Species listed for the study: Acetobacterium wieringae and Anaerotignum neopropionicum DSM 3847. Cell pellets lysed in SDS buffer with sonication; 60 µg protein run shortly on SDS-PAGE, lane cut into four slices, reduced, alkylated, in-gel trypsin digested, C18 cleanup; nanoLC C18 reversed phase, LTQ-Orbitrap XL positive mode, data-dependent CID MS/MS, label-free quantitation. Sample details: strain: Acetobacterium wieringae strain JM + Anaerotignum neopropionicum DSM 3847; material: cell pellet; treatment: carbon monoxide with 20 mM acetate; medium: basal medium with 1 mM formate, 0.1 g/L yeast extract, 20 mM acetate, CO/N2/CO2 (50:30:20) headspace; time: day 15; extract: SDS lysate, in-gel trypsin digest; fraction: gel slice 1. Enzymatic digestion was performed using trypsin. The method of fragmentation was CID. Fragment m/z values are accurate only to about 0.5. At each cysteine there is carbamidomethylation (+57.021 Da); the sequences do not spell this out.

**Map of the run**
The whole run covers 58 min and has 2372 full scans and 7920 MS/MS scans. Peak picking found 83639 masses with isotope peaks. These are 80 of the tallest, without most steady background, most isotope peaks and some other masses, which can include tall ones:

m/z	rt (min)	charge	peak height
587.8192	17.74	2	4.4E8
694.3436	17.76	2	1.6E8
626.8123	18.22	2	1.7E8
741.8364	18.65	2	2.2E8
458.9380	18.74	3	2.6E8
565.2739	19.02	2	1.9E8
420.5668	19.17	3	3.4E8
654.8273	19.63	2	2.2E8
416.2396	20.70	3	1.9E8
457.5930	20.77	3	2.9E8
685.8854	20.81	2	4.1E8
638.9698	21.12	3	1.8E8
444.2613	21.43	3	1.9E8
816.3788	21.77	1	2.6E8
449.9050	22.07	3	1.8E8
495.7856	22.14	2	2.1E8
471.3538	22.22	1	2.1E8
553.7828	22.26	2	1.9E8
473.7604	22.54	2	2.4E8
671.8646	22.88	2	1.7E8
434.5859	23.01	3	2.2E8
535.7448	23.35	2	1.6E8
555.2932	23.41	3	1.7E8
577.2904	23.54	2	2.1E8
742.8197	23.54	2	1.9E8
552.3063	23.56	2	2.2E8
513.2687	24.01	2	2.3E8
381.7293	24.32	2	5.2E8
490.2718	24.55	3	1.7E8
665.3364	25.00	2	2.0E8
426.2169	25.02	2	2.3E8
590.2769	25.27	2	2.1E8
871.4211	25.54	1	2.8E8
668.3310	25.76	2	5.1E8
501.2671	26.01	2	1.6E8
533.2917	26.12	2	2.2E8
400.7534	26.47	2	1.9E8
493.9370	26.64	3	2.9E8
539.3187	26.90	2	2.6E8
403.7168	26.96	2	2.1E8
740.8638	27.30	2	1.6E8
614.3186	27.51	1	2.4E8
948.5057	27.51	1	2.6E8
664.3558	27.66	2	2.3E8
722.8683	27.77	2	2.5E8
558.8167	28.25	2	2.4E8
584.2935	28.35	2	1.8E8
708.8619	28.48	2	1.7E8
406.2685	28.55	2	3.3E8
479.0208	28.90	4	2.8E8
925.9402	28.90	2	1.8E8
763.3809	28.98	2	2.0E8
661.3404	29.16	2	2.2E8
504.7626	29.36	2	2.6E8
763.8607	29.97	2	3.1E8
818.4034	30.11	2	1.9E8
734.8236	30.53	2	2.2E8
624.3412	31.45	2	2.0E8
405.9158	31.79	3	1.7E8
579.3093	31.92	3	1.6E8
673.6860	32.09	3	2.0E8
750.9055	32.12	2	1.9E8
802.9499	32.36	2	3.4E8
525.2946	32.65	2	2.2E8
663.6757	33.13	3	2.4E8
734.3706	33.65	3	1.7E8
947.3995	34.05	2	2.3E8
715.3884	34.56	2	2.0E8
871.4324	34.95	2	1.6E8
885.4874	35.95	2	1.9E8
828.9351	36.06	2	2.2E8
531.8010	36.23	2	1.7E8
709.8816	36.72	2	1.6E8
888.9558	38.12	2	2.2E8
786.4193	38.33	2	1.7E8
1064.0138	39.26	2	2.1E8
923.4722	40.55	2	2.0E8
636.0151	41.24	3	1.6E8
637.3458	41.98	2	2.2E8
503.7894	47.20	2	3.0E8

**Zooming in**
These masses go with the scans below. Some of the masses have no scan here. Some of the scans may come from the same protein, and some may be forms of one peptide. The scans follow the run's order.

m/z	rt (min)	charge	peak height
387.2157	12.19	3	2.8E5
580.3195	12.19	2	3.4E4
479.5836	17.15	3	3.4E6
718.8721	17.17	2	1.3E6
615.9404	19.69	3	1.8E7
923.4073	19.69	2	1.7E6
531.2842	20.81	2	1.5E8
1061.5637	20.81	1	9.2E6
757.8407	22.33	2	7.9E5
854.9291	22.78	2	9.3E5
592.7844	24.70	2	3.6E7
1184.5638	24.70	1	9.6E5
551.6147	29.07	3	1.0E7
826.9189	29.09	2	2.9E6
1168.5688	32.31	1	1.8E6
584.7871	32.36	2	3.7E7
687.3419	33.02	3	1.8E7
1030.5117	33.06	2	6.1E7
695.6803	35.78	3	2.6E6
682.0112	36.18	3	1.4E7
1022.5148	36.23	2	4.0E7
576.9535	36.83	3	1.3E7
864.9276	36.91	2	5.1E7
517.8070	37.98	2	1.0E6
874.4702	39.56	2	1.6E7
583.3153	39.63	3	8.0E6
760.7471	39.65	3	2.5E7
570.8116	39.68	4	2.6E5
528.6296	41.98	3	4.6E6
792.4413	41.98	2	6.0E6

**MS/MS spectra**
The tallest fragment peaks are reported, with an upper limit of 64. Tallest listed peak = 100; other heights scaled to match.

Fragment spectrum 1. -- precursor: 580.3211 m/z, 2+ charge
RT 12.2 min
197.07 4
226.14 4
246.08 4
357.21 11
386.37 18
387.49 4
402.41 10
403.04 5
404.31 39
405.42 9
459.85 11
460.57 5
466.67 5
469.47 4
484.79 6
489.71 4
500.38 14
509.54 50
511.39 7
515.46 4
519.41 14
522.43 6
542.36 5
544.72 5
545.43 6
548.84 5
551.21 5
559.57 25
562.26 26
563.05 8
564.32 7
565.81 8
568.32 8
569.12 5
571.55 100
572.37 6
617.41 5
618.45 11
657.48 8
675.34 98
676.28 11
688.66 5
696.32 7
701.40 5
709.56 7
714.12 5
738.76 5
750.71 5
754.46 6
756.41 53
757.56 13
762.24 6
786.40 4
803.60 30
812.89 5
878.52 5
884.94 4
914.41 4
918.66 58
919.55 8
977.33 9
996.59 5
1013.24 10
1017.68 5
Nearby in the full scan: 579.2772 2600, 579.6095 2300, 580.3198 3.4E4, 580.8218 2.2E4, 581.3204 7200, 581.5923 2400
Match: AAVDKGVDGTVK
How sure: very high
Could also be: none close
Protein: Pyruvate:ferredoxin oxidoreductase (nifJ_3, A0A136WEC6, Anaerotignum neopropionicum)
Ion assignments:
197.07 4 "?"
226.14 4 "?"
246.08 4 "y(2)"
357.21 11 "b(4)"
386.37 18 "y(4)-H2O"
387.49 4 "y(4)-H2O M+1"
402.41 10 "y(8)^2"
403.04 5 "?"
404.31 39 "y(4)"
405.42 9 "y(4) M+1"
459.85 11 "y(9)^2"
460.57 5 "?"
466.67 5 "?"
469.47 4 "?"
484.79 6 "?"
489.71 4 "?"
500.38 14 "y(10)-H2O^2"
509.54 50 "y(10)^2"
511.39 7 "?"
515.46 4 "?"
519.41 14 "y(5)"
522.43 6 "?"
542.36 5 "b(6)"
544.72 5 "?"
545.43 6 "?"
548.84 5 "?"
551.21 5 "?"
559.57 25 "?"
562.26 26 "?"
563.05 8 "?"
564.32 7 "?"
565.81 8 "?"
568.32 8 "?"
569.12 5 "?"
571.55 100 "parent-H2O^2"
572.37 6 "?"
617.41 5 "?"
618.45 11 "y(6)"
657.48 8 "y(7)-H2O"
675.34 98 "y(7)"
676.28 11 "y(7) M+1"
688.66 5 "?"
696.32 7 "?"
701.40 5 "?"
709.56 7 "?"
714.12 5 "?"
738.76 5 "?"
750.71 5 "?"
754.46 6 "?"
756.41 53 "b(8)"
757.56 13 "b(8) M+1"
762.24 6 "?"
786.40 4 "y(8)-NH3"
803.60 30 "y(8)"
812.89 5 "?"
878.52 5 "?"
884.94 4 "?"
914.41 4 "b(10)"
918.66 58 "y(9)"
919.55 8 "y(9) M+1"
977.33 9 "?"
996.59 5 "b(11)-NH3"
1013.24 10 "?"
1017.68 5 "y(10)"

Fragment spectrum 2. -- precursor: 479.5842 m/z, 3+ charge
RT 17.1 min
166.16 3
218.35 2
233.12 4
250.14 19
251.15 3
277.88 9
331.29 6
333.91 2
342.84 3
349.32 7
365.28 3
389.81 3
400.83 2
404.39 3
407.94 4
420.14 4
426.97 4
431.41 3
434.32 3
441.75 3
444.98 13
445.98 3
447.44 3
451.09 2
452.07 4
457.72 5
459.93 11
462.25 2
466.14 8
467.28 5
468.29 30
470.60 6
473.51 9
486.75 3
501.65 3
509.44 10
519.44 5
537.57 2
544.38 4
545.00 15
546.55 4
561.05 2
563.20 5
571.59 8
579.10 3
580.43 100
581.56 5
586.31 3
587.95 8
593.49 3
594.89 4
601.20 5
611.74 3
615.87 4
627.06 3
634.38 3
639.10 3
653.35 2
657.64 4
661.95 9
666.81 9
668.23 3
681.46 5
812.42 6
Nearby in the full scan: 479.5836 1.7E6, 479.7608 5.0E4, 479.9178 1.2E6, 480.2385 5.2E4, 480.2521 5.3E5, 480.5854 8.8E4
Compared with scan 1, the neutral mass is about 277.10 Da heavier. Shared peaks include that scan's y(4) and y(10)^2. Shifted by that mass: that scan's b(4) to 634.38 (b(6) here).
Match: NYAAVDKGVDGTVK
How sure: very high
Could also be: none close
Protein: Pyruvate:ferredoxin oxidoreductase (nifJ_3, A0A136WEC6, Anaerotignum neopropionicum)
Ion assignments:
166.16 3 "?"
218.35 2 "?"
233.12 4 "?"
250.14 19 "a(2)"
251.15 3 "?"
277.88 9 "?"
331.29 6 "?"
333.91 2 "?"
342.84 3 "?"
349.32 7 "b(3)"
365.28 3 "?"
389.81 3 "?"
400.83 2 "?"
404.39 3 "y(4)"
407.94 4 "?"
420.14 4 "?"
426.97 4 "?"
431.41 3 "?"
434.32 3 "?"
441.75 3 "?"
444.98 13 "?"
445.98 3 "?"
447.44 3 "?"
451.09 2 "?"
452.07 4 "?"
457.72 5 "?"
459.93 11 "y(9)^2 or b(9)^2"
462.25 2 "?"
466.14 8 "?"
467.28 5 "?"
468.29 30 "?"
470.60 6 "?"
473.51 9 "?"
486.75 3 "?"
501.65 3 "?"
509.44 10 "y(10)^2"
519.44 5 "?"
537.57 2 "?"
544.38 4 "?"
545.00 15 "y(11)^2"
546.55 4 "?"
561.05 2 "?"
563.20 5 "?"
571.59 8 "y(12)-H2O^2"
579.10 3 "?"
580.43 100 "y(12)^2"
581.56 5 "?"
586.31 3 "?"
587.95 8 "?"
593.49 3 "?"
594.89 4 "?"
601.20 5 "?"
611.74 3 "?"
615.87 4 "?"
627.06 3 "?"
634.38 3 "b(6)"
639.10 3 "?"
653.35 2 "?"
657.64 4 "?"
661.95 9 "y(13)^2"
666.81 9 "?"
668.23 3 "?"
681.46 5 "?"
812.42 6 "?"

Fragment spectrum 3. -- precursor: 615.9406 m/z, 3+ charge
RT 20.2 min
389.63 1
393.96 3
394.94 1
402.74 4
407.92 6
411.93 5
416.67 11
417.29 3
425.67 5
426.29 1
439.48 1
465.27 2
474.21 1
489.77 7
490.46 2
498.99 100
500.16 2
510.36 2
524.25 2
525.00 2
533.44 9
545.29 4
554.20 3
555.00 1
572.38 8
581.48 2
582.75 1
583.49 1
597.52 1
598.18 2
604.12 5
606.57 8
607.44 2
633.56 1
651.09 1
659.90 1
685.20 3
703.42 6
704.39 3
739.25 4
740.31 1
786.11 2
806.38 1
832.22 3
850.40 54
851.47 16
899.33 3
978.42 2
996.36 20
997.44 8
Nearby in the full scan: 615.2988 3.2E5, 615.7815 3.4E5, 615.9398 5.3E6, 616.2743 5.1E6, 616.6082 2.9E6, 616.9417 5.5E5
Match: SGREDGTFPCGTAAYEK
How sure: very high
Could also be: none close
Protein: Pyruvate:ferredoxin oxidoreductase (nifJ_3, A0A136WEC6, Anaerotignum neopropionicum)
Ion assignments:
389.63 1 "?"
393.96 3 "?"
394.94 1 "?"
402.74 4 "?"
407.92 6 "?"
411.93 5 "?"
416.67 11 "b(8)-H2O^2"
417.29 3 "?"
425.67 5 "b(8)^2"
426.29 1 "?"
439.48 1 "?"
465.27 2 "b(9)-H2O^2"
474.21 1 "?"
489.77 7 "y(9)-H2O^2"
490.46 2 "?"
498.99 100 "y(9)^2"
500.16 2 "?"
510.36 2 "?"
524.25 2 "?"
525.00 2 "?"
533.44 9 "?"
545.29 4 "b(5)"
554.20 3 "b(10)^2"
555.00 1 "?"
572.38 8 "y(10)^2"
581.48 2 "?"
582.75 1 "?"
583.49 1 "?"
597.52 1 "?"
598.18 2 "?"
604.12 5 "?"
606.57 8 "?"
607.44 2 "?"
633.56 1 "?"
651.09 1 "?"
659.90 1 "?"
685.20 3 "b(7)-H2O"
703.42 6 "b(7)"
704.39 3 "?"
739.25 4 "y(7)"
740.31 1 "y(7) M+1"
786.11 2 "?"
806.38 1 "?"
832.22 3 "?"
850.40 54 "b(8) or b(16)^2"
851.47 16 "?"
899.33 3 "y(8)"
978.42 2 "?"
996.36 20 "y(9)"
997.44 8 "y(9) M+1"

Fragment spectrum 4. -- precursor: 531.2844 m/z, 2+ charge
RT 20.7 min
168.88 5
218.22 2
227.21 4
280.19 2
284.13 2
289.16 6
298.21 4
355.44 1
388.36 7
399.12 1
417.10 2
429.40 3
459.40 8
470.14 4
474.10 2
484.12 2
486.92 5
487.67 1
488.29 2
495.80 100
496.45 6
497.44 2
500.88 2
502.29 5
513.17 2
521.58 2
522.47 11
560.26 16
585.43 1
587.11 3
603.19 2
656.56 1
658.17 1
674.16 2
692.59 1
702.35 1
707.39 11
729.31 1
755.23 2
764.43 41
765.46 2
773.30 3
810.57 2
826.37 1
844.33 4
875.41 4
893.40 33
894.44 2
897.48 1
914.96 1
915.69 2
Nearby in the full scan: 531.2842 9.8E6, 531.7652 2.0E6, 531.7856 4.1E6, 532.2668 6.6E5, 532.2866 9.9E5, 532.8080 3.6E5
Match: APEGFTAVAAK
How sure: very high
Could also be: none close
Protein: Pyruvate:ferredoxin oxidoreductase (nifJ_3, A0A136WEC6, Anaerotignum neopropionicum)
Ion assignments:
168.88 5 "b(2)"
218.22 2 "?"
227.21 4 "?"
280.19 2 "b(3)-H2O"
284.13 2 "?"
289.16 6 "y(3)"
298.21 4 "b(3)"
355.44 1 "?"
388.36 7 "y(4)"
399.12 1 "?"
417.10 2 "?"
429.40 3 "?"
459.40 8 "y(5)"
470.14 4 "?"
474.10 2 "?"
484.12 2 "?"
486.92 5 "?"
487.67 1 "?"
488.29 2 "?"
495.80 100 "y(10)^2"
496.45 6 "?"
497.44 2 "?"
500.88 2 "?"
502.29 5 "b(5)"
513.17 2 "?"
521.58 2 "?"
522.47 11 "parent-H2O^2"
560.26 16 "y(6)"
585.43 1 "?"
587.11 3 "?"
603.19 2 "?"
656.56 1 "?"
658.17 1 "?"
674.16 2 "?"
692.59 1 "?"
702.35 1 "?"
707.39 11 "y(7)"
729.31 1 "?"
755.23 2 "b(8)-H2O"
764.43 41 "y(8)"
765.46 2 "y(8) M+1"
773.30 3 "b(8)"
810.57 2 "?"
826.37 1 "?"
844.33 4 "b(9)"
875.41 4 "y(9)-H2O"
893.40 33 "y(9)"
894.44 2 "y(9) M+1"
897.48 1 "?"
914.96 1 "?"
915.69 2 "?"

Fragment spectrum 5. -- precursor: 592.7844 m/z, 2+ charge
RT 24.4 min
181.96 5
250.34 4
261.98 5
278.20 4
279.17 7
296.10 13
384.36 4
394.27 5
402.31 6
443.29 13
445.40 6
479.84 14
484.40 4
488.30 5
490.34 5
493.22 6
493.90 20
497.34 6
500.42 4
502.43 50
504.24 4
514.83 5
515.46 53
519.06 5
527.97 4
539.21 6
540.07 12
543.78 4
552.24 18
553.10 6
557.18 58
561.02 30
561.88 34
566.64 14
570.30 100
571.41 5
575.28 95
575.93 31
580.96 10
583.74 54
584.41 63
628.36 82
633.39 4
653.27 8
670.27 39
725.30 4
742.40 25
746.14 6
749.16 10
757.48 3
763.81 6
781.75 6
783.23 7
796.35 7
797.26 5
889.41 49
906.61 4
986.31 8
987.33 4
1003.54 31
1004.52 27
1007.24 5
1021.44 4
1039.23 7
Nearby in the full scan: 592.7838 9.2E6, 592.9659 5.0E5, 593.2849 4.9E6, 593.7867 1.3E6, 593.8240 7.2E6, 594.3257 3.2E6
Match: KGDTILNM[Oxidation]NY
How sure: very high
Could also be: none close
Protein: Pyruvate:ferredoxin oxidoreductase (nifJ_3, A0A136WEC6, Anaerotignum neopropionicum)
Ion assignments:
181.96 5 "y(1)"
250.34 4 "?"
261.98 5 "?"
278.20 4 "y(2)-H2O"
279.17 7 "y(2)-NH3"
296.10 13 "y(2)"
384.36 4 "?"
394.27 5 "?"
402.31 6 "b(4)"
443.29 13 "y(3)"
445.40 6 "?"
479.84 14 "?"
484.40 4 "?"
488.30 5 "?"
490.34 5 "?"
493.22 6 "?"
493.90 20 "?"
497.34 6 "b(5)-H2O"
500.42 4 "?"
502.43 50 "b(9)^2"
504.24 4 "?"
514.83 5 "?"
515.46 53 "?"
519.06 5 "?"
527.97 4 "?"
539.21 6 "y(4)-H2O"
540.07 12 "y(4)-NH3"
543.78 4 "?"
552.24 18 "?"
553.10 6 "?"
557.18 58 "y(4)"
561.02 30 "?"
561.88 34 "?"
566.64 14 "?"
570.30 100 "?"
571.41 5 "?"
575.28 95 "?"
575.93 31 "?"
580.96 10 "?"
583.74 54 "parent-H2O^2"
584.41 63 "?"
628.36 82 "b(6)"
633.39 4 "?"
653.27 8 "y(5)-NH3"
670.27 39 "y(5)"
725.30 4 "b(7)-NH3"
742.40 25 "b(7)"
746.14 6 "?"
749.16 10 "?"
757.48 3 "?"
763.81 6 "?"
781.75 6 "?"
783.23 7 "?"
796.35 7 "?"
797.26 5 "?"
889.41 49 "b(8)"
906.61 4 "?"
986.31 8 "?"
987.33 4 "?"
1003.54 31 "b(9)"
1004.52 27 "?"
1007.24 5 "?"
1021.44 4 "?"
1039.23 7 "?"

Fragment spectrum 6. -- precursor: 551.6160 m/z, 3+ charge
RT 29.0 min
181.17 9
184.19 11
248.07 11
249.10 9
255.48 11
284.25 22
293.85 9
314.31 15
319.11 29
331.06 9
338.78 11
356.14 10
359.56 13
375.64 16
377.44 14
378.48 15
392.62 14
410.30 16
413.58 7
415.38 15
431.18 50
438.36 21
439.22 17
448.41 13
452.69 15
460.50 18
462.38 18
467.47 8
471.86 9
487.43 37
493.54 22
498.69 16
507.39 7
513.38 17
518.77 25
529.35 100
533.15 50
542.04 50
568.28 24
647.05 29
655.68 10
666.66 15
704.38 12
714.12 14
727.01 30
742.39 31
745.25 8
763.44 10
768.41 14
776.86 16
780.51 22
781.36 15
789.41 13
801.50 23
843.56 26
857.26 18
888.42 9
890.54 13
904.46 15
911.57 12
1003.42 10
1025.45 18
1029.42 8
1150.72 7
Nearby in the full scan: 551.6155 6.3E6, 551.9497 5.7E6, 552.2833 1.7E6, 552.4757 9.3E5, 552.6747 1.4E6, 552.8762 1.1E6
Relative to scan 5, the neutral mass is about 468.27 Da heavier. Recurring here: scan 5's b(7). Moved by the same mass: scan 5's y(3) to 911.57 (y(8) here), y(4) to 1025.45 (y(9) here).
Match: KGDTILNMNYAAVDK
How sure: high
Could also be: none close
Protein: Pyruvate:ferredoxin oxidoreductase (nifJ_3, A0A136WEC6, Anaerotignum neopropionicum)
Ion assignments:
181.17 9 "y(3)^2"
184.19 11 "?"
248.07 11 "?"
249.10 9 "?"
255.48 11 "?"
284.25 22 "?"
293.85 9 "?"
314.31 15 "?"
319.11 29 "?"
331.06 9 "?"
338.78 11 "?"
356.14 10 "?"
359.56 13 "?"
375.64 16 "?"
377.44 14 "?"
378.48 15 "?"
392.62 14 "?"
410.30 16 "?"
413.58 7 "?"
415.38 15 "?"
431.18 50 "?"
438.36 21 "?"
439.22 17 "?"
448.41 13 "?"
452.69 15 "?"
460.50 18 "?"
462.38 18 "?"
467.47 8 "?"
471.86 9 "?"
487.43 37 "?"
493.54 22 "?"
498.69 16 "?"
507.39 7 "?"
513.38 17 "y(9)^2"
518.77 25 "?"
529.35 100 "?"
533.15 50 "?"
542.04 50 "?"
568.28 24 "?"
647.05 29 "b(12)^2"
655.68 10 "?"
666.66 15 "?"
704.38 12 "?"
714.12 14 "?"
727.01 30 "?"
742.39 31 "b(7)"
745.25 8 "?"
763.44 10 "?"
768.41 14 "?"
776.86 16 "?"
780.51 22 "y(7)"
781.36 15 "?"
789.41 13 "?"
801.50 23 "?"
843.56 26 "?"
857.26 18 "?"
888.42 9 "?"
890.54 13 "?"
904.46 15 "?"
911.57 12 "y(8)"
1003.42 10 "?"
1025.45 18 "y(9)"
1029.42 8 "?"
1150.72 7 "b(10)"

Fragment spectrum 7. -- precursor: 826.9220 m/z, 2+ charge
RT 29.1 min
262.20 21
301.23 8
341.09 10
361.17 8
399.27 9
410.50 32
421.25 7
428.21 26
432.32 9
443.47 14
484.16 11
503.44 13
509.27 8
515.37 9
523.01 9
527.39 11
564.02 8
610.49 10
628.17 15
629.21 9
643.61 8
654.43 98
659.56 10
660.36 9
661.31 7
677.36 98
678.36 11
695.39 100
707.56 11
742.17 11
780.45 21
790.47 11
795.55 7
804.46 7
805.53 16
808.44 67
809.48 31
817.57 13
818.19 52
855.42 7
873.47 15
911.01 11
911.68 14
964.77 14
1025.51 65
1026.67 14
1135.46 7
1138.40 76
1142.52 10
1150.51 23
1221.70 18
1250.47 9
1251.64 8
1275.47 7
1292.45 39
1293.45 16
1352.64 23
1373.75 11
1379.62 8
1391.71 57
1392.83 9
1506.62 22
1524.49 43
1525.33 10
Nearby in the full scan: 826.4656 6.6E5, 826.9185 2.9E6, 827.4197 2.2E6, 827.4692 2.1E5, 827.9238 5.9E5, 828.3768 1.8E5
The same neutral mass as scan 6, at another charge and at about the same time. Recurring here: scan 6's b(7), b(10), y(7) and y(9).
Match: KGDTILNMNYAAVDK
How sure: very high
Could also be: none close
Protein: Pyruvate:ferredoxin oxidoreductase (nifJ_3, A0A136WEC6, Anaerotignum neopropionicum)
Ion assignments:
262.20 21 "y(2)"
301.23 8 "b(3)"
341.09 10 "?"
361.17 8 "y(3)"
399.27 9 "?"
410.50 32 "?"
421.25 7 "?"
428.21 26 "?"
432.32 9 "y(4)"
443.47 14 "?"
484.16 11 "?"
503.44 13 "y(5)"
509.27 8 "?"
515.37 9 "b(5)"
523.01 9 "?"
527.39 11 "?"
564.02 8 "?"
610.49 10 "b(6)-H2O"
628.17 15 "b(6)"
629.21 9 "?"
643.61 8 "?"
654.43 98 "?"
659.56 10 "?"
660.36 9 "?"
661.31 7 "?"
677.36 98 "?"
678.36 11 "?"
695.39 100 "?"
707.56 11 "?"
742.17 11 "b(7)"
780.45 21 "y(7)"
790.47 11 "?"
795.55 7 "?"
804.46 7 "?"
805.53 16 "?"
808.44 67 "?"
809.48 31 "?"
817.57 13 "?"
818.19 52 "parent-H2O^2"
855.42 7 "b(8)-H2O"
873.47 15 "b(8)"
911.01 11 "?"
911.68 14 "?"
964.77 14 "?"
1025.51 65 "y(9)"
1026.67 14 "y(9) M+1"
1135.46 7 "?"
1138.40 76 "y(10)"
1142.52 10 "?"
1150.51 23 "b(10)"
1221.70 18 "b(11)"
1250.47 9 "?"
1251.64 8 "?"
1275.47 7 "b(12)-NH3"
1292.45 39 "b(12)"
1293.45 16 "b(12) M+1"
1352.64 23 "y(12)"
1373.75 11 "b(13)-H2O"
1379.62 8 "?"
1391.71 57 "b(13)"
1392.83 9 "b(13) M+1"
1506.62 22 "b(14)"
1524.49 43 "y(14)"
1525.33 10 "y(14) M+1"

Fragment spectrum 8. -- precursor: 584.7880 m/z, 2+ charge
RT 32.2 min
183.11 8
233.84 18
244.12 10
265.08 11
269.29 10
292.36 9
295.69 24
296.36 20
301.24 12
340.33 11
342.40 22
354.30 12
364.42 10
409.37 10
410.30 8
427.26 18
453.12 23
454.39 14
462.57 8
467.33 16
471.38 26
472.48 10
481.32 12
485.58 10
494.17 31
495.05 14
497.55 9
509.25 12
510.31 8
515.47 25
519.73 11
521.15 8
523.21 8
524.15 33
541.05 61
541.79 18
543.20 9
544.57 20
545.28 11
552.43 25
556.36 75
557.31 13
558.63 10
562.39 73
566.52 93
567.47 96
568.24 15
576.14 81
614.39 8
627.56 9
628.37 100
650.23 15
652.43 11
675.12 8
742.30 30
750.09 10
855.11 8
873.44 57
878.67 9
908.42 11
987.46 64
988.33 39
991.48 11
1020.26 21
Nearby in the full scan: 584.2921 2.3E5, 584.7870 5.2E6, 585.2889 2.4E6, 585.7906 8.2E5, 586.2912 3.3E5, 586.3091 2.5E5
Against scan 5, this peptide measures about 15.99 Da lighter. Recurring here: that scan's b(6), b(7) and y(2). Moved by the same mass, divided by the ion's charge: scan 5's b(8) to 873.44, b(9) to 987.46, b(9)^2 to 494.17, y(3) to 427.26, y(4) to 541.05.
Match: KGDTILNMNY
How sure: very high
Could also be: none close
Protein: Pyruvate:ferredoxin oxidoreductase (nifJ_3, A0A136WEC6, Anaerotignum neopropionicum)
Ion assignments:
183.11 8 "?"
233.84 18 "?"
244.12 10 "?"
265.08 11 "?"
269.29 10 "?"
292.36 9 "?"
295.69 24 "?"
296.36 20 "y(2)"
301.24 12 "b(3)"
340.33 11 "?"
342.40 22 "?"
354.30 12 "?"
364.42 10 "?"
409.37 10 "?"
410.30 8 "?"
427.26 18 "y(3)"
453.12 23 "?"
454.39 14 "?"
462.57 8 "?"
467.33 16 "?"
471.38 26 "?"
472.48 10 "?"
481.32 12 "?"
485.58 10 "?"
494.17 31 "b(9)^2"
495.05 14 "?"
497.55 9 "?"
509.25 12 "?"
510.31 8 "?"
515.47 25 "b(5)"
519.73 11 "?"
521.15 8 "?"
523.21 8 "y(4)-H2O"
524.15 33 "?"
541.05 61 "y(4)"
541.79 18 "?"
543.20 9 "?"
544.57 20 "?"
545.28 11 "?"
552.43 25 "?"
556.36 75 "?"
557.31 13 "?"
558.63 10 "?"
562.39 73 "?"
566.52 93 "?"
567.47 96 "?"
568.24 15 "?"
576.14 81 "parent-H2O^2"
614.39 8 "?"
627.56 9 "?"
628.37 100 "b(6)"
650.23 15 "?"
652.43 11 "?"
675.12 8 "?"
742.30 30 "b(7)"
750.09 10 "?"
855.11 8 "?"
873.44 57 "b(8)"
878.67 9 "?"
908.42 11 "?"
987.46 64 "b(9)"
988.33 39 "b(9) M+1"
991.48 11 "?"
1020.26 21 "?"

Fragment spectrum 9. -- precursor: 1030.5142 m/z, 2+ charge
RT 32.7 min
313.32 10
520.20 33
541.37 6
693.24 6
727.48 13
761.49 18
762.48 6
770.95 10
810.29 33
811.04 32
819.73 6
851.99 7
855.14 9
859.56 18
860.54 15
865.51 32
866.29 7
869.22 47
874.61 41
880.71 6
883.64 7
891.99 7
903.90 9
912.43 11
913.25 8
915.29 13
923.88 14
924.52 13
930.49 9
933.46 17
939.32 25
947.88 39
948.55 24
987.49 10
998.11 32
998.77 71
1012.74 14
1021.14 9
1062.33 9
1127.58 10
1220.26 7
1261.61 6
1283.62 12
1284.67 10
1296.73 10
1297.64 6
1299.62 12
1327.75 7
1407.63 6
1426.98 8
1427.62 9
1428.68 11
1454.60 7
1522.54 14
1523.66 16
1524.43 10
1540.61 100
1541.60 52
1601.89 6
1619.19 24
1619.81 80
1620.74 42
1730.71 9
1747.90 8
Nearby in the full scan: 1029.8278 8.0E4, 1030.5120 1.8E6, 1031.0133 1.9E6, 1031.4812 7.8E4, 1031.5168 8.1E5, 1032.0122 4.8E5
Match: NVVQPM[Oxidation]NAQEGDKLPVSAF
How sure: very high
Could also be: none close
Protein: Pyruvate:ferredoxin oxidoreductase (nifJ_3, A0A136WEC6, Anaerotignum neopropionicum)
Ion assignments:
313.32 10 "b(3)"
520.20 33 "y(5)"
541.37 6 "?"
693.24 6 "?"
727.48 13 "?"
761.49 18 "y(7)"
762.48 6 "y(7) M+1"
770.95 10 "b(14)^2"
810.29 33 "y(15)^2"
811.04 32 "?"
819.73 6 "?"
851.99 7 "?"
855.14 9 "?"
859.56 18 "?"
860.54 15 "?"
865.51 32 "y(16)-H2O^2"
866.29 7 "?"
869.22 47 "b(16)^2"
874.61 41 "y(16)^2"
880.71 6 "?"
883.64 7 "?"
891.99 7 "?"
903.90 9 "?"
912.43 11 "b(17)^2"
913.25 8 "?"
915.29 13 "?"
923.88 14 "y(17)^2"
924.52 13 "?"
930.49 9 "?"
933.46 17 "y(9)"
939.32 25 "?"
947.88 39 "b(18)^2"
948.55 24 "?"
987.49 10 "?"
998.11 32 "?"
998.77 71 "?"
1012.74 14 "?"
1021.14 9 "?"
1062.33 9 "y(10)"
1127.58 10 "b(10)"
1220.26 7 "?"
1261.61 6 "y(12)"
1283.62 12 "?"
1284.67 10 "?"
1296.73 10 "?"
1297.64 6 "?"
1299.62 12 "b(12)"
1327.75 7 "?"
1407.63 6 "?"
1426.98 8 "?"
1427.62 9 "b(13)"
1428.68 11 "?"
1454.60 7 "?"
1522.54 14 "y(14)"
1523.66 16 "b(14)-NH3"
1524.43 10 "?"
1540.61 100 "b(14)"
1541.60 52 "b(14) M+1"
1601.89 6 "y(15)-H2O"
1619.19 24 "?"
1619.81 80 "y(15)"
1620.74 42 "y(15) M+1"
1730.71 9 "y(16)-NH3"
1747.90 8 "y(16)"

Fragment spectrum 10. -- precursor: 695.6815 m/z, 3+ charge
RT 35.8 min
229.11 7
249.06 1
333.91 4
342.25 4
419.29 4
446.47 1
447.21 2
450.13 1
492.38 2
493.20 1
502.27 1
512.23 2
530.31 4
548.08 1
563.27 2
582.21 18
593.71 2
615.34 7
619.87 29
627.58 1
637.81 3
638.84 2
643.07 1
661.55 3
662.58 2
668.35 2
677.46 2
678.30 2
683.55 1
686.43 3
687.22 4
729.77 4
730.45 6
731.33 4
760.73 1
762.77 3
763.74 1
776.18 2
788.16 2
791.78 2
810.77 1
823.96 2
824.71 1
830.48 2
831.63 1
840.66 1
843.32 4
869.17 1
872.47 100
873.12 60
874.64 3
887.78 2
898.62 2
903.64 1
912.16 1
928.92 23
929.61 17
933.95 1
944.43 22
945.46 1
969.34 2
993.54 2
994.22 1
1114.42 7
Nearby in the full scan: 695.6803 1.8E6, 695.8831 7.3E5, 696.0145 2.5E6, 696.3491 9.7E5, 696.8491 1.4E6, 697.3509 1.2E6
Match: VEIPADWANAVDTEAKAER
How sure: high
Could also be: none close
Protein: Pyruvate:ferredoxin oxidoreductase (nifJ_3, A0A136WEC6, Anaerotignum neopropionicum)
Ion assignments:
229.11 7 "b(2)"
249.06 1 "?"
333.91 4 "?"
342.25 4 "b(3)"
419.29 4 "?"
446.47 1 "?"
447.21 2 "?"
450.13 1 "?"
492.38 2 "?"
493.20 1 "?"
502.27 1 "?"
512.23 2 "?"
530.31 4 "?"
548.08 1 "?"
563.27 2 "?"
582.21 18 "y(16)^3"
593.71 2 "?"
615.34 7 "?"
619.87 29 "y(17)^3"
627.58 1 "?"
637.81 3 "y(12)^2"
638.84 2 "?"
643.07 1 "?"
661.55 3 "?"
662.58 2 "?"
668.35 2 "?"
677.46 2 "?"
678.30 2 "?"
683.55 1 "?"
686.43 3 "y(6)-NH3"
687.22 4 "?"
729.77 4 "?"
730.45 6 "?"
731.33 4 "?"
760.73 1 "?"
762.77 3 "?"
763.74 1 "?"
776.18 2 "?"
788.16 2 "?"
791.78 2 "b(15)^2"
810.77 1 "?"
823.96 2 "?"
824.71 1 "?"
830.48 2 "?"
831.63 1 "?"
840.66 1 "?"
843.32 4 "?"
869.17 1 "?"
872.47 100 "y(16)^2"
873.12 60 "?"
874.64 3 "?"
887.78 2 "?"
898.62 2 "?"
903.64 1 "?"
912.16 1 "?"
928.92 23 "y(17)^2"
929.61 17 "?"
933.95 1 "?"
944.43 22 "?"
945.46 1 "?"
969.34 2 "?"
993.54 2 "y(18)^2"
994.22 1 "?"
1114.42 7 "?"

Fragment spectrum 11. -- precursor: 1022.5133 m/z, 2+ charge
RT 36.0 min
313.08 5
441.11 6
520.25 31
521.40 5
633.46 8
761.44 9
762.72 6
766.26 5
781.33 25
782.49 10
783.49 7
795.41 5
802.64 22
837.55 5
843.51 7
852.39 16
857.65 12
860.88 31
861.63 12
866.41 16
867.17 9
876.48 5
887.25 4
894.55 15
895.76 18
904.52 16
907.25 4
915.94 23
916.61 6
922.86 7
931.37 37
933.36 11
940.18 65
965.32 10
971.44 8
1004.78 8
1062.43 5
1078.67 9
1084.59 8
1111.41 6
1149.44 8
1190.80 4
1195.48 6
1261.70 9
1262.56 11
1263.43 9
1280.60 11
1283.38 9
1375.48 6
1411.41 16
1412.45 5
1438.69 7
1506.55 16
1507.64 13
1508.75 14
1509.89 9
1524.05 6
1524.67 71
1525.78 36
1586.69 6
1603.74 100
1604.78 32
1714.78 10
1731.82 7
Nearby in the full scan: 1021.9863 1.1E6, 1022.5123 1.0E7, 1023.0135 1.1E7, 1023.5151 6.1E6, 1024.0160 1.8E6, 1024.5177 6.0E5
Compared with scan 9, this peptide measures about 16.00 Da lighter. The peaks in common include that scan's b(3), y(5), y(7), y(9), y(10) and y(12). Shifted by that mass, divided by the ion's charge: scan 9's b(10) to 1111.41, b(12) to 1283.38, b(13) to 1411.41, b(14) to 1524.67, b(16)^2 to 860.88.
Match: NVVQPMNAQEGDKLPVSAF
How sure: very high
Could also be: none close
Protein: Pyruvate:ferredoxin oxidoreductase (nifJ_3, A0A136WEC6, Anaerotignum neopropionicum)
Ion assignments:
313.08 5 "b(3)"
441.11 6 "b(4)"
520.25 31 "y(5)"
521.40 5 "y(5) M+1"
633.46 8 "y(6)"
761.44 9 "y(7)"
762.72 6 "?"
766.26 5 "b(7)-NH3"
781.33 25 "?"
782.49 10 "?"
783.49 7 "?"
795.41 5 "?"
802.64 22 "y(15)^2 or b(15)-H2O^2"
837.55 5 "b(8)-NH3"
843.51 7 "?"
852.39 16 "?"
857.65 12 "?"
860.88 31 "b(16)^2"
861.63 12 "?"
866.41 16 "y(16)^2"
867.17 9 "?"
876.48 5 "y(8)"
887.25 4 "?"
894.55 15 "?"
895.76 18 "?"
904.52 16 "b(17)^2"
907.25 4 "?"
915.94 23 "y(17)^2"
916.61 6 "?"
922.86 7 "?"
931.37 37 "?"
933.36 11 "y(9)"
940.18 65 "b(18)^2"
965.32 10 "b(9)-NH3 or y(18)^2"
971.44 8 "?"
1004.78 8 "?"
1062.43 5 "y(10)"
1078.67 9 "?"
1084.59 8 "?"
1111.41 6 "b(10)"
1149.44 8 "?"
1190.80 4 "?"
1195.48 6 "?"
1261.70 9 "y(12)"
1262.56 11 "?"
1263.43 9 "?"
1280.60 11 "?"
1283.38 9 "b(12)"
1375.48 6 "y(13)"
1411.41 16 "b(13)"
1412.45 5 "b(13) M+1"
1438.69 7 "?"
1506.55 16 "y(14)"
1507.64 13 "?"
1508.75 14 "?"
1509.89 9 "?"
1524.05 6 "?"
1524.67 71 "b(14)"
1525.78 36 "b(14) M+1"
1586.69 6 "y(15)-NH3"
1603.74 100 "y(15)"
1604.78 32 "y(15) M+1"
1714.78 10 "y(16)-NH3"
1731.82 7 "y(16)"

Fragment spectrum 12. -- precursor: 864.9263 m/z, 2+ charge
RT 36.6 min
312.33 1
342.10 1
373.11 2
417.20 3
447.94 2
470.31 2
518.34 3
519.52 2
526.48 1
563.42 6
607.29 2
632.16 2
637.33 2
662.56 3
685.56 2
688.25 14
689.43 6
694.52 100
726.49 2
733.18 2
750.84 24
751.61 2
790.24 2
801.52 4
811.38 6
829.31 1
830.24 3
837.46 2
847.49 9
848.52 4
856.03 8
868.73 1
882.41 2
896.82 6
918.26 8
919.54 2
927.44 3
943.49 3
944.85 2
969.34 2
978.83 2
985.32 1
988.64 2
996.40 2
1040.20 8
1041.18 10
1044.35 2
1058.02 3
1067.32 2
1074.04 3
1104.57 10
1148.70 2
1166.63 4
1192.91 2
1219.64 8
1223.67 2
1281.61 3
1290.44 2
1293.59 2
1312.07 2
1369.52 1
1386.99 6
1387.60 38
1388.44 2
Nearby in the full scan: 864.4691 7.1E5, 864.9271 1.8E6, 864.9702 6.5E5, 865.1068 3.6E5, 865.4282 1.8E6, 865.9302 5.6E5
Match: VEIPADWANAVDTEAK
How sure: very high
Could also be: none close
Protein: Pyruvate:ferredoxin oxidoreductase (nifJ_3, A0A136WEC6, Anaerotignum neopropionicum)
Ion assignments:
312.33 1 "?"
342.10 1 "?"
373.11 2 "?"
417.20 3 "?"
447.94 2 "?"
470.31 2 "?"
518.34 3 "?"
519.52 2 "?"
526.48 1 "?"
563.42 6 "y(5)"
607.29 2 "?"
632.16 2 "?"
637.33 2 "?"
662.56 3 "y(6)"
685.56 2 "?"
688.25 14 "?"
689.43 6 "?"
694.52 100 "y(13)^2"
726.49 2 "?"
733.18 2 "?"
750.84 24 "y(14)^2"
751.61 2 "?"
790.24 2 "?"
801.52 4 "?"
811.38 6 "b(7)"
829.31 1 "?"
830.24 3 "?"
837.46 2 "?"
847.49 9 "y(8)"
848.52 4 "y(8) M+1"
856.03 8 "parent-H2O^2"
868.73 1 "?"
882.41 2 "?"
896.82 6 "?"
918.26 8 "?"
919.54 2 "?"
927.44 3 "?"
943.49 3 "?"
944.85 2 "?"
969.34 2 "?"
978.83 2 "?"
985.32 1 "?"
988.64 2 "?"
996.40 2 "?"
1040.20 8 "?"
1041.18 10 "?"
1044.35 2 "?"
1058.02 3 "?"
1067.32 2 "?"
1074.04 3 "?"
1104.57 10 "y(10)"
1148.70 2 "b(11)-H2O"
1166.63 4 "b(11)"
1192.91 2 "?"
1219.64 8 "y(11)"
1223.67 2 "?"
1281.61 3 "b(12)"
1290.44 2 "?"
1293.59 2 "?"
1312.07 2 "?"
1369.52 1 "?"
1386.99 6 "?"
1387.60 38 "y(13)"
1388.44 2 "y(13) M+1"

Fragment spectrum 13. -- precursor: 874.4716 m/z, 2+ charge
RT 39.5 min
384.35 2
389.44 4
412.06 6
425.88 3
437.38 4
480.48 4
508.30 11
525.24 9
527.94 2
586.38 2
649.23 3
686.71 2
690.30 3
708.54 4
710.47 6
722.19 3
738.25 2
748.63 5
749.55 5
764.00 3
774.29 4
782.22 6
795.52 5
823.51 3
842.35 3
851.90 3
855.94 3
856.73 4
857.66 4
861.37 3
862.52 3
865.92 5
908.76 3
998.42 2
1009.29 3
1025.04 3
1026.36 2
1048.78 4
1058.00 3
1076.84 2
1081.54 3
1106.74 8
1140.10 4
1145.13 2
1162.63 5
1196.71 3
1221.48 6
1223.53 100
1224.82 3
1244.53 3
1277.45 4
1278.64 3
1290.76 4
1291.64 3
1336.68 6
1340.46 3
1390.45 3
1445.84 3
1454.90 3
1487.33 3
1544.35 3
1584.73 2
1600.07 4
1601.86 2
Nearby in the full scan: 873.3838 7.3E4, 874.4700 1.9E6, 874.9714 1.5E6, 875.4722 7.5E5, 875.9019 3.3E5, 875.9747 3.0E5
Match: LANIIPIEQAVEYM[Oxidation]K
How sure: very high
Could also be: none close
Protein: Pyruvate:ferredoxin oxidoreductase (nifJ_3, A0A136WEC6, Anaerotignum neopropionicum)
Ion assignments:
384.35 2 "?"
389.44 4 "?"
412.06 6 "?"
425.88 3 "?"
437.38 4 "?"
480.48 4 "?"
508.30 11 "b(5)-NH3"
525.24 9 "b(5)"
527.94 2 "?"
586.38 2 "?"
649.23 3 "?"
686.71 2 "?"
690.30 3 "?"
708.54 4 "?"
710.47 6 "?"
722.19 3 "?"
738.25 2 "y(6)-H2O"
748.63 5 "?"
749.55 5 "?"
764.00 3 "?"
774.29 4 "?"
782.22 6 "?"
795.52 5 "?"
823.51 3 "?"
842.35 3 "?"
851.90 3 "?"
855.94 3 "?"
856.73 4 "?"
857.66 4 "?"
861.37 3 "?"
862.52 3 "?"
865.92 5 "?"
908.76 3 "?"
998.42 2 "?"
1009.29 3 "?"
1025.04 3 "?"
1026.36 2 "?"
1048.78 4 "?"
1058.00 3 "?"
1076.84 2 "?"
1081.54 3 "?"
1106.74 8 "?"
1140.10 4 "?"
1145.13 2 "?"
1162.63 5 "b(11)"
1196.71 3 "?"
1221.48 6 "?"
1223.53 100 "y(10)"
1224.82 3 "?"
1244.53 3 "?"
1277.45 4 "?"
1278.64 3 "?"
1290.76 4 "?"
1291.64 3 "b(12)"
1336.68 6 "y(11)"
1340.46 3 "?"
1390.45 3 "?"
1445.84 3 "?"
1454.90 3 "?"
1487.33 3 "?"
1544.35 3 "?"
1584.73 2 "b(14)-NH3"
1600.07 4 "?"
1601.86 2 "b(14)"

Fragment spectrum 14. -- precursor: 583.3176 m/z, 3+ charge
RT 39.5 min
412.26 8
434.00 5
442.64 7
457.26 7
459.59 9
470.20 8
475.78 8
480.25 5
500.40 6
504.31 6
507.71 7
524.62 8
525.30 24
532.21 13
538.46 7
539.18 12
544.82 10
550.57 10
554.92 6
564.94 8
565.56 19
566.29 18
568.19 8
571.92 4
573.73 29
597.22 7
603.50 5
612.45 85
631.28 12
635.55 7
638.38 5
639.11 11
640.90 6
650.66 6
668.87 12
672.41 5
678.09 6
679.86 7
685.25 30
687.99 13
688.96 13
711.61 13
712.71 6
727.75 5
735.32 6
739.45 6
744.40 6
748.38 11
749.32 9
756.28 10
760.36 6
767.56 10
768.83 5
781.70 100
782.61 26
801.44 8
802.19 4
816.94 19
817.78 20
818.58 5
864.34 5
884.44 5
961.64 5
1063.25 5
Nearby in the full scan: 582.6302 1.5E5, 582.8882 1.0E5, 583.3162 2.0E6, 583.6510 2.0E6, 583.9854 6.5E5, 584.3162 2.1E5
Match: LANIIPIEQAVEYM[Oxidation]K
How sure: very high
Could also be: none close
Protein: Pyruvate:ferredoxin oxidoreductase (nifJ_3, A0A136WEC6, Anaerotignum neopropionicum)
Ion assignments:
412.26 8 "b(4)"
434.00 5 "?"
442.64 7 "y(7)^2"
457.26 7 "y(3)"
459.59 9 "?"
470.20 8 "?"
475.78 8 "?"
480.25 5 "?"
500.40 6 "?"
504.31 6 "?"
507.71 7 "?"
524.62 8 "?"
525.30 24 "b(5)"
532.21 13 "b(10)^2"
538.46 7 "?"
539.18 12 "?"
544.82 10 "?"
550.57 10 "?"
554.92 6 "?"
564.94 8 "?"
565.56 19 "?"
566.29 18 "?"
568.19 8 "y(4)-H2O"
571.92 4 "?"
573.73 29 "?"
597.22 7 "?"
603.50 5 "?"
612.45 85 "y(10)^2"
631.28 12 "?"
635.55 7 "?"
638.38 5 "?"
639.11 11 "?"
640.90 6 "?"
650.66 6 "?"
668.87 12 "y(11)^2"
672.41 5 "?"
678.09 6 "?"
679.86 7 "?"
685.25 30 "y(5)"
687.99 13 "?"
688.96 13 "?"
711.61 13 "?"
712.71 6 "?"
727.75 5 "?"
735.32 6 "b(7)"
739.45 6 "?"
744.40 6 "?"
748.38 11 "?"
749.32 9 "?"
756.28 10 "y(6)"
760.36 6 "?"
767.56 10 "?"
768.83 5 "?"
781.70 100 "?"
782.61 26 "?"
801.44 8 "b(14)^2"
802.19 4 "?"
816.94 19 "?"
817.78 20 "y(14)^2"
818.58 5 "?"
864.34 5 "b(8)"
884.44 5 "y(7)"
961.64 5 "?"
1063.25 5 "?"

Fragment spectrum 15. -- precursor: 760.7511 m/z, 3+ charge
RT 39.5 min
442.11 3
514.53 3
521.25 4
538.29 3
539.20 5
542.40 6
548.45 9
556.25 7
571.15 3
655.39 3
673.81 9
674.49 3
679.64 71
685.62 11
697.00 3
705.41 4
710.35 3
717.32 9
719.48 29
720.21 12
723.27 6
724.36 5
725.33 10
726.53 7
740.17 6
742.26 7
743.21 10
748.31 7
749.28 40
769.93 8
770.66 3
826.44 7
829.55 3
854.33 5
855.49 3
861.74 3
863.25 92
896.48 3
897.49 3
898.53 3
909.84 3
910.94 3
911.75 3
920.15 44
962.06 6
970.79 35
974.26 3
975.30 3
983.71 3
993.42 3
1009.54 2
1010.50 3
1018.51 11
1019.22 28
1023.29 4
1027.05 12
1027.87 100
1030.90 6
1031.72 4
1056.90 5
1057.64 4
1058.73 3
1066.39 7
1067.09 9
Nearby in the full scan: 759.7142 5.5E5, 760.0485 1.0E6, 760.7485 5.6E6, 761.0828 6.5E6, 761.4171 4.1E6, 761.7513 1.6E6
Match: LLNTNWTPAELDEKLPANLK
How sure: very high
Could also be: none close
Protein: Pyruvate:ferredoxin oxidoreductase (nifJ_3, A0A136WEC6, Anaerotignum neopropionicum)
Ion assignments:
442.11 3 "?"
514.53 3 "?"
521.25 4 "?"
538.29 3 "b(5)-H2O"
539.20 5 "?"
542.40 6 "y(5)"
548.45 9 "?"
556.25 7 "b(5)"
571.15 3 "?"
655.39 3 "y(6)"
673.81 9 "?"
674.49 3 "?"
679.64 71 "?"
685.62 11 "y(18)^3"
697.00 3 "?"
705.41 4 "?"
710.35 3 "?"
717.32 9 "?"
719.48 29 "y(13)^2"
720.21 12 "?"
723.27 6 "?"
724.36 5 "?"
725.33 10 "b(6)-NH3"
726.53 7 "?"
740.17 6 "?"
742.26 7 "b(6)"
743.21 10 "?"
748.31 7 "?"
749.28 40 "b(13)^2"
769.93 8 "y(14)^2"
770.66 3 "?"
826.44 7 "?"
829.55 3 "?"
854.33 5 "?"
855.49 3 "?"
861.74 3 "?"
863.25 92 "y(15)^2"
896.48 3 "?"
897.49 3 "?"
898.53 3 "?"
909.84 3 "?"
910.94 3 "?"
911.75 3 "?"
920.15 44 "y(16)^2"
962.06 6 "?"
970.79 35 "y(17)^2"
974.26 3 "?"
975.30 3 "?"
983.71 3 "?"
993.42 3 "?"
1009.54 2 "y(9)-H2O"
1010.50 3 "?"
1018.51 11 "y(18)-H2O^2"
1019.22 28 "?"
1023.29 4 "?"
1027.05 12 "?"
1027.87 100 "y(18)^2"
1030.90 6 "?"
1031.72 4 "?"
1056.90 5 "?"
1057.64 4 "?"
1058.73 3 "?"
1066.39 7 "?"
1067.09 9 "?"

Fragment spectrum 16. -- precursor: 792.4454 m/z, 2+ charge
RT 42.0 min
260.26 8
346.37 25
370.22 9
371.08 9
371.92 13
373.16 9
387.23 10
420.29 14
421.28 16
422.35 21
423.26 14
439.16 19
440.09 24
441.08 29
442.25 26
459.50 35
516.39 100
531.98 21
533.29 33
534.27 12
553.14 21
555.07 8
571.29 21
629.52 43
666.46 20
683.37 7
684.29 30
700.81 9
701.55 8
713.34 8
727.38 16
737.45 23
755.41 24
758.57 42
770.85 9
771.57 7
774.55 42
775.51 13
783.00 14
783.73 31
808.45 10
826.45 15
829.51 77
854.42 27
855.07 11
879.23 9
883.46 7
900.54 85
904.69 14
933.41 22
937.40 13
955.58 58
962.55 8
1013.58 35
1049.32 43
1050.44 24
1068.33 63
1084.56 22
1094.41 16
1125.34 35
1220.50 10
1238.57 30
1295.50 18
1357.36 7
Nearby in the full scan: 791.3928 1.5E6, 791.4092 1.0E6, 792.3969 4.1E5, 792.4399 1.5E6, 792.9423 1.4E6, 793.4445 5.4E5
Match: IIDGTAIAAEIGLGNR
How sure: very high
Could also be: none close
Protein: Pyruvate:ferredoxin oxidoreductase (nifJ_3, A0A136WEC6, Anaerotignum neopropionicum)
Ion assignments:
260.26 8 "?"
346.37 25 "y(3)"
370.22 9 "?"
371.08 9 "?"
371.92 13 "?"
373.16 9 "?"
387.23 10 "?"
420.29 14 "?"
421.28 16 "?"
422.35 21 "?"
423.26 14 "?"
439.16 19 "?"
440.09 24 "?"
441.08 29 "?"
442.25 26 "?"
459.50 35 "y(4)"
516.39 100 "y(5)"
531.98 21 "?"
533.29 33 "?"
534.27 12 "?"
553.14 21 "?"
555.07 8 "?"
571.29 21 "b(6)"
629.52 43 "y(6)"
666.46 20 "b(7)-H2O"
683.37 7 "?"
684.29 30 "b(7)"
700.81 9 "?"
701.55 8 "?"
713.34 8 "?"
727.38 16 "?"
737.45 23 "b(8)-H2O"
755.41 24 "b(8)"
758.57 42 "y(7)"
770.85 9 "?"
771.57 7 "?"
774.55 42 "?"
775.51 13 "?"
783.00 14 "?"
783.73 31 "parent-H2O^2"
808.45 10 "b(9)-H2O"
826.45 15 "b(9)"
829.51 77 "y(8)"
854.42 27 "?"
855.07 11 "?"
879.23 9 "?"
883.46 7 "y(9)-NH3"
900.54 85 "y(9)"
904.69 14 "?"
933.41 22 "?"
937.40 13 "b(10)-H2O"
955.58 58 "b(10)"
962.55 8 "?"
1013.58 35 "y(10)"
1049.32 43 "?"
1050.44 24 "?"
1068.33 63 "?"
1084.56 22 "y(11)"
1094.41 16 "?"
1125.34 35 "?"
1220.50 10 "?"
1238.57 30 "b(13)"
1295.50 18 "?"
1357.36 7 "?"

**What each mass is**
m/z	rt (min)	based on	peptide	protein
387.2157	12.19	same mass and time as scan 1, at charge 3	AAVDKGVDGTVK	Pyruvate:ferredoxin oxidoreductase (A0A136WEC6)
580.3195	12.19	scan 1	AAVDKGVDGTVK	Pyruvate:ferredoxin oxidoreductase (A0A136WEC6)
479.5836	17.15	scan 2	NYAAVDKGVDGTVK	Pyruvate:ferredoxin oxidoreductase (A0A136WEC6)
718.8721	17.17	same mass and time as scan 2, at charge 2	NYAAVDKGVDGTVK	Pyruvate:ferredoxin oxidoreductase (A0A136WEC6)
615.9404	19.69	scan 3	SGREDGTFPCGTAAYEK	Pyruvate:ferredoxin oxidoreductase (A0A136WEC6)
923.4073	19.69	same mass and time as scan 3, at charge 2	SGREDGTFPCGTAAYEK	Pyruvate:ferredoxin oxidoreductase (A0A136WEC6)
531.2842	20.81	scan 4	APEGFTAVAAK	Pyruvate:ferredoxin oxidoreductase (A0A136WEC6)
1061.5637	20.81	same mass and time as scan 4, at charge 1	APEGFTAVAAK	Pyruvate:ferredoxin oxidoreductase (A0A136WEC6)
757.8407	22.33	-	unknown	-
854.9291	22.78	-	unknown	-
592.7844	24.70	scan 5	KGDTILNM[Oxidation]NY	Pyruvate:ferredoxin oxidoreductase (A0A136WEC6)
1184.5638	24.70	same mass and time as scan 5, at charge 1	KGDTILNM[Oxidation]NY	Pyruvate:ferredoxin oxidoreductase (A0A136WEC6)
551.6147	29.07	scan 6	KGDTILNMNYAAVDK	Pyruvate:ferredoxin oxidoreductase (A0A136WEC6)
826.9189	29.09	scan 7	KGDTILNMNYAAVDK	Pyruvate:ferredoxin oxidoreductase (A0A136WEC6)
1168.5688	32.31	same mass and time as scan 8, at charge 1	KGDTILNMNY	Pyruvate:ferredoxin oxidoreductase (A0A136WEC6)
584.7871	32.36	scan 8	KGDTILNMNY	Pyruvate:ferredoxin oxidoreductase (A0A136WEC6)
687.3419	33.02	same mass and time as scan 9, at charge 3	NVVQPM[Oxidation]NAQEGDKLPVSAF	Pyruvate:ferredoxin oxidoreductase (A0A136WEC6)
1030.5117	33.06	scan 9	NVVQPM[Oxidation]NAQEGDKLPVSAF	Pyruvate:ferredoxin oxidoreductase (A0A136WEC6)
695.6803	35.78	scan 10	VEIPADWANAVDTEAKAER	Pyruvate:ferredoxin oxidoreductase (A0A136WEC6)
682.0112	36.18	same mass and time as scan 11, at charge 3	NVVQPMNAQEGDKLPVSAF	Pyruvate:ferredoxin oxidoreductase (A0A136WEC6)
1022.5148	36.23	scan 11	NVVQPMNAQEGDKLPVSAF	Pyruvate:ferredoxin oxidoreductase (A0A136WEC6)
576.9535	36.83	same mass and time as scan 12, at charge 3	VEIPADWANAVDTEAK	Pyruvate:ferredoxin oxidoreductase (A0A136WEC6)
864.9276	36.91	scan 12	VEIPADWANAVDTEAK	Pyruvate:ferredoxin oxidoreductase (A0A136WEC6)
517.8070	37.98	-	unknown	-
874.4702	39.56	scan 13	LANIIPIEQAVEYM[Oxidation]K	Pyruvate:ferredoxin oxidoreductase (A0A136WEC6)
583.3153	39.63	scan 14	LANIIPIEQAVEYM[Oxidation]K	Pyruvate:ferredoxin oxidoreductase (A0A136WEC6)
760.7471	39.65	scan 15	LLNTNWTPAELDEKLPANLK	Pyruvate:ferredoxin oxidoreductase (A0A136WEC6)
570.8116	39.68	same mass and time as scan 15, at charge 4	LLNTNWTPAELDEKLPANLK	Pyruvate:ferredoxin oxidoreductase (A0A136WEC6)
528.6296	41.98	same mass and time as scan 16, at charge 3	IIDGTAIAAEIGLGNR	Pyruvate:ferredoxin oxidoreductase (A0A136WEC6)
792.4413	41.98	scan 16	IIDGTAIAAEIGLGNR	Pyruvate:ferredoxin oxidoreductase (A0A136WEC6)

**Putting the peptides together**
- Scans 1, 2, 3, 4, 5, 6, 7, 8, 9, 10, 11, 12, 13, 14, 15 and 16: 12 peptides of Pyruvate:ferredoxin oxidoreductase (nifJ_3, A0A136WEC6, Anaerotignum neopropionicum). These scans cover residues 511-530, 542-557, 569-583, 593-633, 641-676 and 719-729 of its 1175 residues.